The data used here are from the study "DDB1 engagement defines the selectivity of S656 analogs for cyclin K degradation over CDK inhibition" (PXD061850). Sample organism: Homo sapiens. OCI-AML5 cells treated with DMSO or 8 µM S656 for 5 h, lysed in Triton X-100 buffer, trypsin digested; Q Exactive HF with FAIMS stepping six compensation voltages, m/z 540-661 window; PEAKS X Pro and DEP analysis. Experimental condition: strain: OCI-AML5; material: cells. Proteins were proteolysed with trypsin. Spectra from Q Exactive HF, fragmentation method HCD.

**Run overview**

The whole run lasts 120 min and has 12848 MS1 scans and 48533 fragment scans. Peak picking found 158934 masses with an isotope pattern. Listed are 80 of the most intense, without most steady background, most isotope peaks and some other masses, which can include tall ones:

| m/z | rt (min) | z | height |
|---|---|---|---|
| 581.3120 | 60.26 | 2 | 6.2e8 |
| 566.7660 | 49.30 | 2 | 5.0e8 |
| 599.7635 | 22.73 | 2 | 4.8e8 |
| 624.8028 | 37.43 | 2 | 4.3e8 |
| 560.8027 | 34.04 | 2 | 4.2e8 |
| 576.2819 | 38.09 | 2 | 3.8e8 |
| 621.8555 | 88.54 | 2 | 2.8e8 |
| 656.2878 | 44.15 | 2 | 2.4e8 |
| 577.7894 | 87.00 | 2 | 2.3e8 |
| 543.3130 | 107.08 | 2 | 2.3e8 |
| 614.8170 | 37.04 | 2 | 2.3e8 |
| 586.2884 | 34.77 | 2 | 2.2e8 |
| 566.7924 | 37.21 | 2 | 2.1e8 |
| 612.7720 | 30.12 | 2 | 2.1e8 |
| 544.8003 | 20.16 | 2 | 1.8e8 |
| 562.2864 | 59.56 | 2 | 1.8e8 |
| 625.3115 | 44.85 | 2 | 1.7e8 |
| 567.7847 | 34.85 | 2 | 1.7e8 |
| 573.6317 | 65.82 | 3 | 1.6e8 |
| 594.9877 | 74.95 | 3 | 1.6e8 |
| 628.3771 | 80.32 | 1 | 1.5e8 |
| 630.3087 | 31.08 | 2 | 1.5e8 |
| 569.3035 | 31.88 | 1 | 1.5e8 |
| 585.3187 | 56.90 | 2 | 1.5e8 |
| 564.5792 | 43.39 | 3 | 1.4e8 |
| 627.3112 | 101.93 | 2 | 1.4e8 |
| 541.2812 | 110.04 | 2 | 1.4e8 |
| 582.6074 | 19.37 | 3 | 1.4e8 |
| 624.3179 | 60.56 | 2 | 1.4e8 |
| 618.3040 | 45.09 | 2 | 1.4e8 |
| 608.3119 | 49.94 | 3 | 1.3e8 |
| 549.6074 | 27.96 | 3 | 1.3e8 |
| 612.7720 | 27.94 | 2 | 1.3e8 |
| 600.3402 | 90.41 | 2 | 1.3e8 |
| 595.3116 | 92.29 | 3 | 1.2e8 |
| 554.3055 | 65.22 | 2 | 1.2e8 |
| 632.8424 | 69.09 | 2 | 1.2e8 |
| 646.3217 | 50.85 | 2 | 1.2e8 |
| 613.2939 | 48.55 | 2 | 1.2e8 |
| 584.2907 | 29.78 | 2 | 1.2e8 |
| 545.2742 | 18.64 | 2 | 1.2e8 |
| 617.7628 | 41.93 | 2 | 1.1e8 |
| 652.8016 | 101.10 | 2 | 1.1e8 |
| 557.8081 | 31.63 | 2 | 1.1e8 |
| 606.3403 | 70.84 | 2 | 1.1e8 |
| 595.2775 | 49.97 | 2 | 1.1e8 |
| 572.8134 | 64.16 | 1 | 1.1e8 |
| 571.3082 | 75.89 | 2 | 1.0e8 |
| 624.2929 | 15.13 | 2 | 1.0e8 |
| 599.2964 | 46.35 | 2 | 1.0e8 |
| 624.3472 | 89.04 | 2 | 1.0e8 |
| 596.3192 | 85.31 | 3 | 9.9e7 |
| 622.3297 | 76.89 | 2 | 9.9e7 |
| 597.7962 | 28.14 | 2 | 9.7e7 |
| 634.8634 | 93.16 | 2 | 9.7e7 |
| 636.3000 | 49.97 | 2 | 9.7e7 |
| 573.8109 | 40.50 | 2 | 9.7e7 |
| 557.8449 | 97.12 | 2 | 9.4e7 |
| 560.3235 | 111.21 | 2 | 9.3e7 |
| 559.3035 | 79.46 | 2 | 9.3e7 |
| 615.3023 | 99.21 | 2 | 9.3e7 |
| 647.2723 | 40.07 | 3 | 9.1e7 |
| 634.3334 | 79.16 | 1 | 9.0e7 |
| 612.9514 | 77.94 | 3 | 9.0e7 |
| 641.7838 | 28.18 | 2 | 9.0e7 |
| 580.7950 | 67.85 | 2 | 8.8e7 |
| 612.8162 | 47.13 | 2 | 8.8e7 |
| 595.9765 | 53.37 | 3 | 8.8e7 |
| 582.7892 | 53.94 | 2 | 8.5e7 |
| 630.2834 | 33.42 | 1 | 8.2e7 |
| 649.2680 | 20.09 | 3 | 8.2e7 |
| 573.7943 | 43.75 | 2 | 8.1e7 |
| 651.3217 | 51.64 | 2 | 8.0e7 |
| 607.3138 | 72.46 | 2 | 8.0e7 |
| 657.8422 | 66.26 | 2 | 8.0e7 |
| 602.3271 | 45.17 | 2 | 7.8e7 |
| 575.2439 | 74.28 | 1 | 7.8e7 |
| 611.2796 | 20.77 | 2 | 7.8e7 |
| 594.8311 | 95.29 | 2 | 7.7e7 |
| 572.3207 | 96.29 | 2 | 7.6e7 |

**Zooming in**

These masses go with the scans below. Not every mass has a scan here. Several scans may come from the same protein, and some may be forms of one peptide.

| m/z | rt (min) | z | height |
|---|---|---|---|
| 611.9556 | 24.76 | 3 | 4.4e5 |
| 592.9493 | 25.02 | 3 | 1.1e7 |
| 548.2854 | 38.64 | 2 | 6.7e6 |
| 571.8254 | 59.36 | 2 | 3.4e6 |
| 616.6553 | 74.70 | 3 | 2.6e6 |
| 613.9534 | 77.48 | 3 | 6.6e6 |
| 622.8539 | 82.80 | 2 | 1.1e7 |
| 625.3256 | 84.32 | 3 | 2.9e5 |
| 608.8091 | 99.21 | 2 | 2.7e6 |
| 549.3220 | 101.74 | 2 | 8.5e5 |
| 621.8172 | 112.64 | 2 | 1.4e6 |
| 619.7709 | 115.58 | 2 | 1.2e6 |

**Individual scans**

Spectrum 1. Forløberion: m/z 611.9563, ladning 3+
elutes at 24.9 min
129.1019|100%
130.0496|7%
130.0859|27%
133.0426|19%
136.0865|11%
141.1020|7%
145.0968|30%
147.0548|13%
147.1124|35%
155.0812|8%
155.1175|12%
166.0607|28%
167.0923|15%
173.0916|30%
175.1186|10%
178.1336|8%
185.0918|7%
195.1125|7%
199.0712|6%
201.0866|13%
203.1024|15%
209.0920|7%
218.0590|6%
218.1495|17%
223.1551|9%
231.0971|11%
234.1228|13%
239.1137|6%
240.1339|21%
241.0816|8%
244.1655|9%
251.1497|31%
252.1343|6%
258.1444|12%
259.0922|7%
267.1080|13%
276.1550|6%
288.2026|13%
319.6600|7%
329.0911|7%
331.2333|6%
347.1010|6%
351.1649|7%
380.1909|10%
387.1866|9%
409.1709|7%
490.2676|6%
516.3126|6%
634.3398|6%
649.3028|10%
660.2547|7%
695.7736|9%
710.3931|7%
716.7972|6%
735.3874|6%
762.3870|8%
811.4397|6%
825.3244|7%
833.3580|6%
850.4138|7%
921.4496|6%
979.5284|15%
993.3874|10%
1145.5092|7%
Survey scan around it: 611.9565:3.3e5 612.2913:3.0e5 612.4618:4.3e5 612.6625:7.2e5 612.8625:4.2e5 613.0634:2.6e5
Annotated peaks: 147.1124 y1+ +K | 218.1495 y2+ +A | 331.2333 y3+ +L | 516.3126 y5+ +NA | 710.3931 y6+ +H[+57.0215] | 811.4397 y7+ +T | 979.5284 y9+ +PA | 490.2676 y9++ | 251.1497 b2+ +IH | 380.1909 b3+ +E | 716.7972 b12++ | 129.1019 y1-H2O+ | 130.0859 y1-NH3+ | 223.1551 a2+ | 329.0911 int(EGC[+57.0215]-H2O) | 347.1010 int(EGC[+57.0215]) | 649.3028 int(PATH[+57.0215]NA) | 133.0426 immonium C(cam)
Sequences that fit: {"IHEGC[+57.0215]EEPATH[+57.0215]NALAK": "90%"}
From: Clathrin heavy chain 1 (CLTC, Q00610)

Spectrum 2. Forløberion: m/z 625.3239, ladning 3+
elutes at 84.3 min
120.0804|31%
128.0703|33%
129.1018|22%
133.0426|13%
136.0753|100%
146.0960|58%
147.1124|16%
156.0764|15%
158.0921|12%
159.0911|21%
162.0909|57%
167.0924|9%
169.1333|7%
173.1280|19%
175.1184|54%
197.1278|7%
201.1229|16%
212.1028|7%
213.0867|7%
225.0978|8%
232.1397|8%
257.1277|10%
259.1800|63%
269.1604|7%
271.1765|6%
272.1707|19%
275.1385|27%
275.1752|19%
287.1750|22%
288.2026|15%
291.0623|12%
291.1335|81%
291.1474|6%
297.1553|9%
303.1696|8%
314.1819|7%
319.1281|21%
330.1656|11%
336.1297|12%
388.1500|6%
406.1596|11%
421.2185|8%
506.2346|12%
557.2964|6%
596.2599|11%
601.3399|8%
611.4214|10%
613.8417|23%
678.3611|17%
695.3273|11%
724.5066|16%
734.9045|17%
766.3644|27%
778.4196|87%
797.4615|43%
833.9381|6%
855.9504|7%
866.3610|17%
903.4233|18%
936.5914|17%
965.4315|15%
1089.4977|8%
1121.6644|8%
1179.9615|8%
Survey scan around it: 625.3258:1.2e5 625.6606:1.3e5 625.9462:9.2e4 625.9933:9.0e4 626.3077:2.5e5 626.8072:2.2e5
Annotated peaks: 175.1184 y1+ +R | 232.1397 y2+ +G | 601.3399 y5+ +LQQ | 797.4615 y7+ +PV | 557.2964 y9++ +C[+57.0215]R | 613.8417 y10++ +L | 678.3611 y11++ +E | 734.9045 y12++ +L | 778.4196 y13++ +S | 319.1281 b2+ +[+26.0157]-YE | 406.1596 b3+ +S | 158.0921 y1-NH3+ | 833.9381 y14-H2O++ | 388.1500 b3-H2O+ | 162.0909 a1+ | 291.1335 a2+ | 169.1333 int(PV-CO) | 173.1280 int(SL-CO) | 197.1278 int(PV) | 201.1229 int(SL) | 330.1656 int(ESL) | 133.0426 immonium C(cam) | 136.0753 immonium Y
Sequences that fit: {"[+26.0157]-YESLELC[+57.0215]RPVLQQGR": "70%"}
From: Clathrin heavy chain 1 (CLTC, Q00610), if the peptide is right

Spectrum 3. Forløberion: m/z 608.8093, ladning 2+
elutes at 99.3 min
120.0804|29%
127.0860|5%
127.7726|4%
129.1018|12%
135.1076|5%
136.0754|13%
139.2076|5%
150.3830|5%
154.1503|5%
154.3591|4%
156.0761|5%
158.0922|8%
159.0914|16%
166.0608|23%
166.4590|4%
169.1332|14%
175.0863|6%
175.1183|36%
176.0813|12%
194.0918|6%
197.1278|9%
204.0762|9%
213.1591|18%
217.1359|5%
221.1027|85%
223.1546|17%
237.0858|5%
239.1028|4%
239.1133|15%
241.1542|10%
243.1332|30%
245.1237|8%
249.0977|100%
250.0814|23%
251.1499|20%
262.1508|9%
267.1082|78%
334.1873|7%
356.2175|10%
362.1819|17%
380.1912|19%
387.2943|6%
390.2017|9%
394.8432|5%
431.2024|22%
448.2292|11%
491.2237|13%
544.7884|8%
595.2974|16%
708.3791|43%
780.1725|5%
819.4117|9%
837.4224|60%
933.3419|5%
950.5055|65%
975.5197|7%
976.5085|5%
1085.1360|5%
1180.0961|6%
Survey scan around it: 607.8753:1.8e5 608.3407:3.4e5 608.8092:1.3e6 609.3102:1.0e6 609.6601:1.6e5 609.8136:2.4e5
Annotated peaks: 175.1183 y1+ +R | 262.1508 y2+ +S | 448.2292 y3+ +W | 595.2974 y4+ +F | 708.3791 y5+ +L | 837.4224 y6+ +E | 950.5055 y7+ +L | 267.1082 b2+ +EH | 380.1912 b3+ +L | 158.0922 y1-NH3+ | 245.1237 y2-NH3+ | 431.2024 y3-NH3+ | 819.4117 y6-H2O+ | 249.0977 b2-H2O+ | 362.1819 b3-H2O+ | 491.2237 b4-H2O+ | 239.1133 a2+ | 223.1546 int(HL-CO) | 243.1332 int(LE) | 251.1499 int(HL) | 356.2175 int(LEL) | 390.2017 int(ELF) | 120.0804 immonium F | 159.0914 immonium W
Sequences that fit: {"EHLELFWSR": "99%"}
From: Clathrin heavy chain 1 (CLTC, Q00610) (or a close relative)

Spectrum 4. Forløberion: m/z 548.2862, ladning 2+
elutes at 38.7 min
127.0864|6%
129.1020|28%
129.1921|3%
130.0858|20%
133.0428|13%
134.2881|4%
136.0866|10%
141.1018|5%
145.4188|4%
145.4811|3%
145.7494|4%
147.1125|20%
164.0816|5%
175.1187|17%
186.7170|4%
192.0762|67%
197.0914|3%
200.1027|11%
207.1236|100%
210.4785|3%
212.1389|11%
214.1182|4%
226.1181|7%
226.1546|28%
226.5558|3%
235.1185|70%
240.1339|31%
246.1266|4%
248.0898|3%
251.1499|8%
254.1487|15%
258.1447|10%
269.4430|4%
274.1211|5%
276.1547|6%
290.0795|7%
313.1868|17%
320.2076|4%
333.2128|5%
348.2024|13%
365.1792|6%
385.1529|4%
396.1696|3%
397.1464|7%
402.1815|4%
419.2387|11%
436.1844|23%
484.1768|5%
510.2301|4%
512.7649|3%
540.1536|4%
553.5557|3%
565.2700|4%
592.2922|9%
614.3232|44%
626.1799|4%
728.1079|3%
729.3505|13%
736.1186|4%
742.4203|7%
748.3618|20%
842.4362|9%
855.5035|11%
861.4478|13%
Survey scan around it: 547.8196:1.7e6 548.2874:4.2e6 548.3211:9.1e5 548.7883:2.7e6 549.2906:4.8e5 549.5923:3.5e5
Annotated peaks: 147.1125 y1+ +K | 276.1547 y2+ +E | 436.1844 y3+ +C[+57.0215] | 748.3618 y6+ +AQL | 861.4478 y7+ +I | 235.1185 b2+ +[+26.0157]-AH | 348.2024 b3+ +I | 419.2387 b4+ +A | 129.1020 y1-H2O+ | 130.0858 y1-NH3+ | 258.1447 y2-H2O+ | 207.1236 a2+ | 320.2076 a3+ | 313.1868 int(IAQ) | 402.1815 int(QLC[+57.0215]) | 133.0428 immonium C(cam)
Sequences that fit: {"[+26.0157]-AHIAQLC[+57.0215]EK": "80%"}
From: Clathrin heavy chain 1 (CLTC, Q00610) (or a close relative), if the peptide is right

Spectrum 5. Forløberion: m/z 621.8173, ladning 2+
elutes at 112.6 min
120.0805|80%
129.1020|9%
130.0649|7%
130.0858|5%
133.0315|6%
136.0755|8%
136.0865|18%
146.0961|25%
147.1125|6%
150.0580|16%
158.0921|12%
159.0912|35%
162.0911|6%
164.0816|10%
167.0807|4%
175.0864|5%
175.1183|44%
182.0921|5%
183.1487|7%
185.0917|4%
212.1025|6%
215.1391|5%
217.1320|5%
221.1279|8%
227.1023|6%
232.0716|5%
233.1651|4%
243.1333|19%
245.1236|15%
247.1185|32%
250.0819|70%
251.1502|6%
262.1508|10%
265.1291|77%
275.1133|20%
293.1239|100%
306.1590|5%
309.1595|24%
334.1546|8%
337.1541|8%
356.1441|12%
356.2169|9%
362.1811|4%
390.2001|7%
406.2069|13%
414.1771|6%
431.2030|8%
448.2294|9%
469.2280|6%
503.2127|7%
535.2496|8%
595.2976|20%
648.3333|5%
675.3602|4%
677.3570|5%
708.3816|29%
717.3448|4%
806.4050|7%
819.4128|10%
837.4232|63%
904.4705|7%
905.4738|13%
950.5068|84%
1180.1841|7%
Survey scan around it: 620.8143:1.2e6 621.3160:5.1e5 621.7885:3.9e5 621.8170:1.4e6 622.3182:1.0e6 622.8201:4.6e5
Compared with scan 3, the neutral mass is about 26.02 Da heavier. Shared peaks include that scan's y1+, y2+, y3+, y4+, y5+, y6+ and y7+. Moved by the same mass: scan 3's b2+ to 293.1239, b3+ to 406.2069.
Annotated peaks: 175.1183 y1+ +R | 262.1508 y2+ +S | 448.2294 y3+ +W | 595.2976 y4+ +F | 708.3816 y5+ +L | 837.4232 y6+ +E | 950.5068 y7+ +L | 293.1239 b2+ +[+26.0157]-EH | 406.2069 b3+ +L | 535.2496 b4+ +E | 648.3333 b5+ +L | 158.0921 y1-NH3+ | 245.1236 y2-NH3+ | 431.2030 y3-NH3+ | 819.4128 y6-H2O+ | 275.1133 b2-H2O+ | 265.1291 a2+ | 215.1391 int(LE-CO) | 243.1333 int(LE) | 251.1502 int(HL) | 306.1590 int(FW-CO) | 334.1546 int(FW) | 356.2169 int(LEL) | 390.2001 int(ELF) | 120.0805 immonium F | 159.0912 immonium W
Sequences that fit: {"[+26.0157]-EHLELFWSR": "85%"}
From: Clathrin heavy chain 1 (CLTC, Q00610) (or a close relative)

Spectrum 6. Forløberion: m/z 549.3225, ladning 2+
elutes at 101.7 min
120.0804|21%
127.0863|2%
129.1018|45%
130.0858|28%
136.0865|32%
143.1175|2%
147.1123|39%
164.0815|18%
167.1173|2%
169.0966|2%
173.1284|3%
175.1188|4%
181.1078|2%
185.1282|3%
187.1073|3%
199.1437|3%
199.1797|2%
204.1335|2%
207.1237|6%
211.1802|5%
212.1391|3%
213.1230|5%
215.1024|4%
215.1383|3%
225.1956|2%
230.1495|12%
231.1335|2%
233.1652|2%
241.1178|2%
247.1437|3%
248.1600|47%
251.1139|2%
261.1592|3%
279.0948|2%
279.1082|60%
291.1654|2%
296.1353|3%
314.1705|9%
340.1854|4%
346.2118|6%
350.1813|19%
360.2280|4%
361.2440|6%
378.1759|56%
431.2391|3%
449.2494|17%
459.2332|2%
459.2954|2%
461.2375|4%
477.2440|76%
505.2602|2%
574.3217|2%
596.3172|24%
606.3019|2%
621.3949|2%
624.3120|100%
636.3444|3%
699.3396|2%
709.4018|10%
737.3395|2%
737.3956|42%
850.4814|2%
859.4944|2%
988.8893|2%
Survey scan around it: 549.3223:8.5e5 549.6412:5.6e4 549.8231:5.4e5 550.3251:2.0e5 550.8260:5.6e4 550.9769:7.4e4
Annotated peaks: 147.1123 y1+ +K | 248.1600 y2+ +T | 361.2440 y3+ +I | 621.3949 y5+ +FL | 164.0815 b1+ +[+26.0157]-H | 279.1082 b2+ +D | 378.1759 b3+ +V | 477.2440 b4+ +V | 624.3120 b5+ +F | 737.3956 b6+ +L | 850.4814 b7+ +I | 129.1018 y1-H2O+ | 130.0858 y1-NH3+ | 230.1495 y2-H2O+ | 231.1335 y2-NH3+ | 459.2332 b4-H2O+ | 606.3019 b5-H2O+ | 136.0865 a1+ | 251.1139 a2+ | 350.1813 a3+ | 449.2494 a4+ | 596.3172 a5+ | 709.4018 a6+ | 187.1073 int(DV-CO) | 199.1437 int(VV) | 215.1024 int(DV) | 215.1383 int(IT) | 233.1652 int(FL-CO) | 247.1437 int(VF) | 261.1592 int(FL) | 314.1705 int(DVV) | 346.2118 int(VVF) | 360.2280 int(VFL) | 459.2954 int(VVFL) | 461.2375 int(DVVF) | 120.0804 immonium F
Sequences that fit: {"[+26.0157]-HDVVFLITK": "90%"}
From: Clathrin heavy chain 1 (CLTC, Q00610)

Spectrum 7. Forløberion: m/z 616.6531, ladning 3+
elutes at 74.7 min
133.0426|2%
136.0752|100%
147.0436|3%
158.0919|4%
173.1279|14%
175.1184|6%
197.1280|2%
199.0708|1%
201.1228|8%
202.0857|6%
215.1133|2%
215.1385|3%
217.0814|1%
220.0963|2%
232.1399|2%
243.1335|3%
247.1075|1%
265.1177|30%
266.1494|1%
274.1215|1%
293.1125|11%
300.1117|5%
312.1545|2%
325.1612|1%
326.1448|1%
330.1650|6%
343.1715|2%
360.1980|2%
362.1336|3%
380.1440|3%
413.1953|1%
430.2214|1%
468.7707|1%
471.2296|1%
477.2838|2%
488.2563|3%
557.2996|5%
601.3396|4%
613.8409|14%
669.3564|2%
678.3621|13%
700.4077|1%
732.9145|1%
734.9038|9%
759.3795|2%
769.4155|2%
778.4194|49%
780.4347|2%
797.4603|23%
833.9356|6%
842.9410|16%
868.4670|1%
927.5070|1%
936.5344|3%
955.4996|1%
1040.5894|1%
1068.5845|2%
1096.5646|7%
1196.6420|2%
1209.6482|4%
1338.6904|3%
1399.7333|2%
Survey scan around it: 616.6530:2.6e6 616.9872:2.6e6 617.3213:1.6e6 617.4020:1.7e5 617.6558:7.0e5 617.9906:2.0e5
Annotated peaks: 175.1184 y1+ +R | 232.1399 y2+ +G | 360.1980 y3+ +Q | 488.2563 y4+ +Q | 601.3396 y5+ +L | 700.4077 y6+ +V | 797.4603 y7+ +P | 477.2838 y8++ +R | 557.2996 y9++ +C[+57.0215] | 613.8409 y10++ +L | 678.3621 y11++ +E | 734.9038 y12++ +L | 778.4194 y13++ +S | 842.9410 y14++ +E | 293.1125 b2+ +YE | 380.1440 b3+ +S | 158.0919 y1-NH3+ | 215.1133 y2-NH3+ | 343.1715 y3-NH3+ | 471.2296 y4-NH3+ | 780.4347 y7-NH3+ | 936.5344 y8-NH3+ | 468.7707 y8-NH3++ | 1096.5646 y9-NH3+ | 1209.6482 y10-NH3+ | 1338.6904 y11-NH3+ | 669.3564 y11-H2O++ | 769.4155 y13-H2O++ | 833.9356 y14-H2O++ | 362.1336 b3-H2O+ | 265.1177 a2+ | 173.1279 int(SL-CO) | 197.1280 int(PV) | 199.0708 int(ES-H2O) | 201.1228 int(SL) | 215.1385 int(LE-CO) | 217.0814 int(ES) | 243.1335 int(LE) | 274.1215 int(LC[+57.0215]) | 312.1545 int(ESL-H2O) | 330.1650 int(ESL) | 430.2214 int(LC[+57.0215]R) | 133.0426 immonium C(cam) | 136.0752 immonium Y
Sequences that fit: {"YESLELC[+57.0215]RPVLQQGR": "99%"}
From: Clathrin heavy chain 1 (CLTC, Q00610)

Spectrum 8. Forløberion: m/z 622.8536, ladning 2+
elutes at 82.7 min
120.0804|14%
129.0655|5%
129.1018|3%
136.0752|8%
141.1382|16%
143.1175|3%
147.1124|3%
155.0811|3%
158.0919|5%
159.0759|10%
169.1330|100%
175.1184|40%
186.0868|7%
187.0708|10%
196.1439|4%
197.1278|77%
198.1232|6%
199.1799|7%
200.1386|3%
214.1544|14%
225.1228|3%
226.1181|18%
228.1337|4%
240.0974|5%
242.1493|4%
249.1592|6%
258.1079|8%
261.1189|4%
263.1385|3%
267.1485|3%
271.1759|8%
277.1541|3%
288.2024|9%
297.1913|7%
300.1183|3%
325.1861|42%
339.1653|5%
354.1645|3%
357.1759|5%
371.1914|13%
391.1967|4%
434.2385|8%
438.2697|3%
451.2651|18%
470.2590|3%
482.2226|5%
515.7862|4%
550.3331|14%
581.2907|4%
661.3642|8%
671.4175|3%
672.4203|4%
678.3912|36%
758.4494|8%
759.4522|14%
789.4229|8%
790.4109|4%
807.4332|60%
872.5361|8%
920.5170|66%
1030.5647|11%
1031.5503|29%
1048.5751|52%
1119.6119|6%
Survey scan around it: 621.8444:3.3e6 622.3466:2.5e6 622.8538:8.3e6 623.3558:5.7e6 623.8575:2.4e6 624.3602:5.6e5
Annotated peaks: 175.1184 y1+ +R | 288.2024 y2+ +I | 451.2651 y3+ +Y | 550.3331 y4+ +V | 678.3912 y5+ +Q | 807.4332 y6+ +E | 920.5170 y7+ +L | 1048.5751 y8+ +Q | 1119.6119 y9+ +A | 197.1278 b2+ +[+26.0157]-VA | 325.1861 b3+ +Q | 438.2697 b4+ +L | 158.0919 y1-NH3+ | 271.1759 y2-NH3+ | 434.2385 y3-NH3+ | 661.3642 y5-NH3+ | 789.4229 y6-H2O+ | 790.4109 y6-NH3+ | 1030.5647 y8-H2O+ | 1031.5503 y8-NH3+ | 515.7862 y8-H2O++ | 169.1330 a2+ | 297.1913 a3+ | 200.1386 int(QV-CO) | 214.1544 int(QL-CO) | 228.1337 int(QV) | 240.0974 int(EQ-H2O) | 242.1493 int(QL) | 249.1592 int(YI-CO) | 258.1079 int(EQ) | 263.1385 int(VY) | 277.1541 int(YI) | 339.1653 int(EQV-H2O) | 357.1759 int(EQV) | 371.1914 int(QLE) | 391.1967 int(QVY) | 470.2590 int(LEQV) | 136.0752 immonium Y
Sequences that fit: {"[+26.0157]-VAQLEQVYIR": "85%"}
From: Small nuclear ribonucleoprotein Sm D3 (SNRPD3, P62318)

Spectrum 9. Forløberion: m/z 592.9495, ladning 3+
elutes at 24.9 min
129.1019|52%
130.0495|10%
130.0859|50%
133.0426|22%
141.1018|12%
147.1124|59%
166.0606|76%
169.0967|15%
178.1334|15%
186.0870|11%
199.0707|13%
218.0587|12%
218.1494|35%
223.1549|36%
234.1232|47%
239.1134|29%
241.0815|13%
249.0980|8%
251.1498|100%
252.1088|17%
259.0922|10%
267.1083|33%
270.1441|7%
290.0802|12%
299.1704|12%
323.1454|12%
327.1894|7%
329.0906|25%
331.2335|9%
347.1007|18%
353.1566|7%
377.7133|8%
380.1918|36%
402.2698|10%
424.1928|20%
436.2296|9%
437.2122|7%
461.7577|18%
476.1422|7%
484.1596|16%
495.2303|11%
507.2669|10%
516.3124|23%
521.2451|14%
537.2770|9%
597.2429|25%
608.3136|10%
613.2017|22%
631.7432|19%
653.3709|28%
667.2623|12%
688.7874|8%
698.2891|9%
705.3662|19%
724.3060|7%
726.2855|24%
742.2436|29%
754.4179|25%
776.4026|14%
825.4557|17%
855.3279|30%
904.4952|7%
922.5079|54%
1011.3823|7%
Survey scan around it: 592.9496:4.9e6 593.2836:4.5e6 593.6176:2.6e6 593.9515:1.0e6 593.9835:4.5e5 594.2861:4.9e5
Compared with scan 1, this peptide measures about 57.02 Da lighter. The peaks in common include scan 1's b2+, b3+, y1+, y2+, y3+ and y5+. Shifted by that mass, divided by the ion's charge: that scan's y6+ to 653.3709, y7+ to 754.4179, y9+ to 922.5079, y9++ to 461.7577.
Annotated peaks: 147.1124 y1+ +K | 218.1494 y2+ +A | 331.2335 y3+ +L | 402.2698 y4+ +A | 516.3124 y5+ +N | 653.3709 y6+ +H | 327.1894 y6++ | 754.4179 y7+ +T | 377.7133 y7++ | 825.4557 y8+ +A | 922.5079 y9+ +P | 461.7577 y9++ | 251.1498 b2+ +IH | 380.1918 b3+ +E | 437.2122 b4+ +G | 597.2429 b5+ +C[+57.0215] | 726.2855 b6+ +E | 855.3279 b7+ +E | 129.1019 y1-H2O+ | 130.0859 y1-NH3+ | 904.4952 y9-H2O+ | 223.1549 a2+ | 698.2891 a6+ | 141.1018 int(PA-CO) | 169.0967 int(PA) | 186.0870 int(NA) | 218.0587 int(GC[+57.0215]) | 239.1134 int(TH) | 241.0815 int(EE-H2O) | 249.0980 int(HE-H2O) | 252.1088 int(HN) | 259.0922 int(EE) | 267.1083 int(HE) | 270.1441 int(PAT) | 290.0802 int(C[+57.0215]E) | 299.1704 int(NAL) | 323.1454 int(HNA) | 329.0906 int(EGC[+57.0215]-H2O) | 347.1007 int(EGC[+57.0215]) | 353.1566 int(THN) | 424.1928 int(ATHN) | 436.2296 int(HNAL) | 476.1422 int(EGC[+57.0215]E) | 484.1596 int(HEGC[+57.0215]) | 521.2451 int(PATHN) | 133.0426 immonium C(cam)
Sequences that fit: {"IHEGC[+57.0215]EEPATHNALAK": "99%"}
From: Clathrin heavy chain 1 (CLTC, Q00610)

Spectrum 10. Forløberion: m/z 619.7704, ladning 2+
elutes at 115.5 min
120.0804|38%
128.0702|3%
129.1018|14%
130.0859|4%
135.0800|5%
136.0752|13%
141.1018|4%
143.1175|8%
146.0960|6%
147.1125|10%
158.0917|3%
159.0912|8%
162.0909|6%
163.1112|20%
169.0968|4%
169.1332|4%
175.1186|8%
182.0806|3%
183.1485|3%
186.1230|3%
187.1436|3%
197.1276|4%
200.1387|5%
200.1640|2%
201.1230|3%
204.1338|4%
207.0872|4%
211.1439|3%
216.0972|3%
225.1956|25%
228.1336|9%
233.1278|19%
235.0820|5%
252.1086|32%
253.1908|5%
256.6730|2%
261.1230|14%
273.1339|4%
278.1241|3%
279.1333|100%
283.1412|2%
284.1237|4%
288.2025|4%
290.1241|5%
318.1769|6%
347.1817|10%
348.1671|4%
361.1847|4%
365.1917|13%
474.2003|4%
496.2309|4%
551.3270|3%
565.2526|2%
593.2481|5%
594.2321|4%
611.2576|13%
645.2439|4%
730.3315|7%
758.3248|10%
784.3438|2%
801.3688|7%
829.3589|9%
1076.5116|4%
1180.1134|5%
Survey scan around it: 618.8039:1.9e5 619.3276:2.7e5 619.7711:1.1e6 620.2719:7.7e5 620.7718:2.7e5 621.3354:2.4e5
Annotated peaks: 182.0806 y1+ +Y | 279.1333 y2+ +P | 252.1086 b2+ +HN | 365.1917 b3+ +I | 496.2309 b4+ +M | 611.2576 b5+ +D | 758.3248 b6+ +F | 829.3589 b7+ +A | 261.1230 y2-H2O+ | 235.0820 b2-NH3+ | 347.1817 b3-H2O+ | 348.1671 b3-NH3+ | 593.2481 b5-H2O+ | 594.2321 b5-NH3+ | 730.3315 a6+ | 801.3688 a7+ | 200.1387 int(NI-CO) | 228.1336 int(NI) | 474.2003 int(NIMD) | 120.0804 immonium F | 136.0752 immonium Y
Sequences that fit: {"HNIMDFAMPY": "99%"}
From: Clathrin heavy chain 1 (CLTC, Q00610)

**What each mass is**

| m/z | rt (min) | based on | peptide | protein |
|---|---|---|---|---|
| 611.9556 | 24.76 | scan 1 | IHEGC[+57.0215]EEPATH[+57.0215]NALAK | CLTC |
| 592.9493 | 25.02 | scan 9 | IHEGC[+57.0215]EEPATHNALAK | CLTC |
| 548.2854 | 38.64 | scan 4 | [+26.0157]-AHIAQLC[+57.0215]EK (uncertain) | CLTC (or a close relative), if the peptide is right |
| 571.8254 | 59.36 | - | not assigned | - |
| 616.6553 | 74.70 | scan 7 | YESLELC[+57.0215]RPVLQQGR | CLTC |
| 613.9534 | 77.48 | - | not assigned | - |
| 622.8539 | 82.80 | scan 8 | [+26.0157]-VAQLEQVYIR | SNRPD3 |
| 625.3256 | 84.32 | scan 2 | [+26.0157]-YESLELC[+57.0215]RPVLQQGR (uncertain) | CLTC, if the peptide is right |
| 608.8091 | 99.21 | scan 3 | EHLELFWSR | CLTC (or a close relative) |
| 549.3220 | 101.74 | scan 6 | [+26.0157]-HDVVFLITK | CLTC |
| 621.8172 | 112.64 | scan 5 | [+26.0157]-EHLELFWSR | CLTC (or a close relative) |
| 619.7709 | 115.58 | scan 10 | HNIMDFAMPY | CLTC |

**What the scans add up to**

- Scans 1, 3, 5, 6, 7, 9 and 10: 5 peptides of Clathrin heavy chain 1 (CLTC, Q00610). These scans cover residues 270-278, 430-444, 866-881, 1334-1342 and 1589-1598 of its 1675 residues. 1 of the peptides could also come from a close relative. Scans 2 and 4 may belong here too.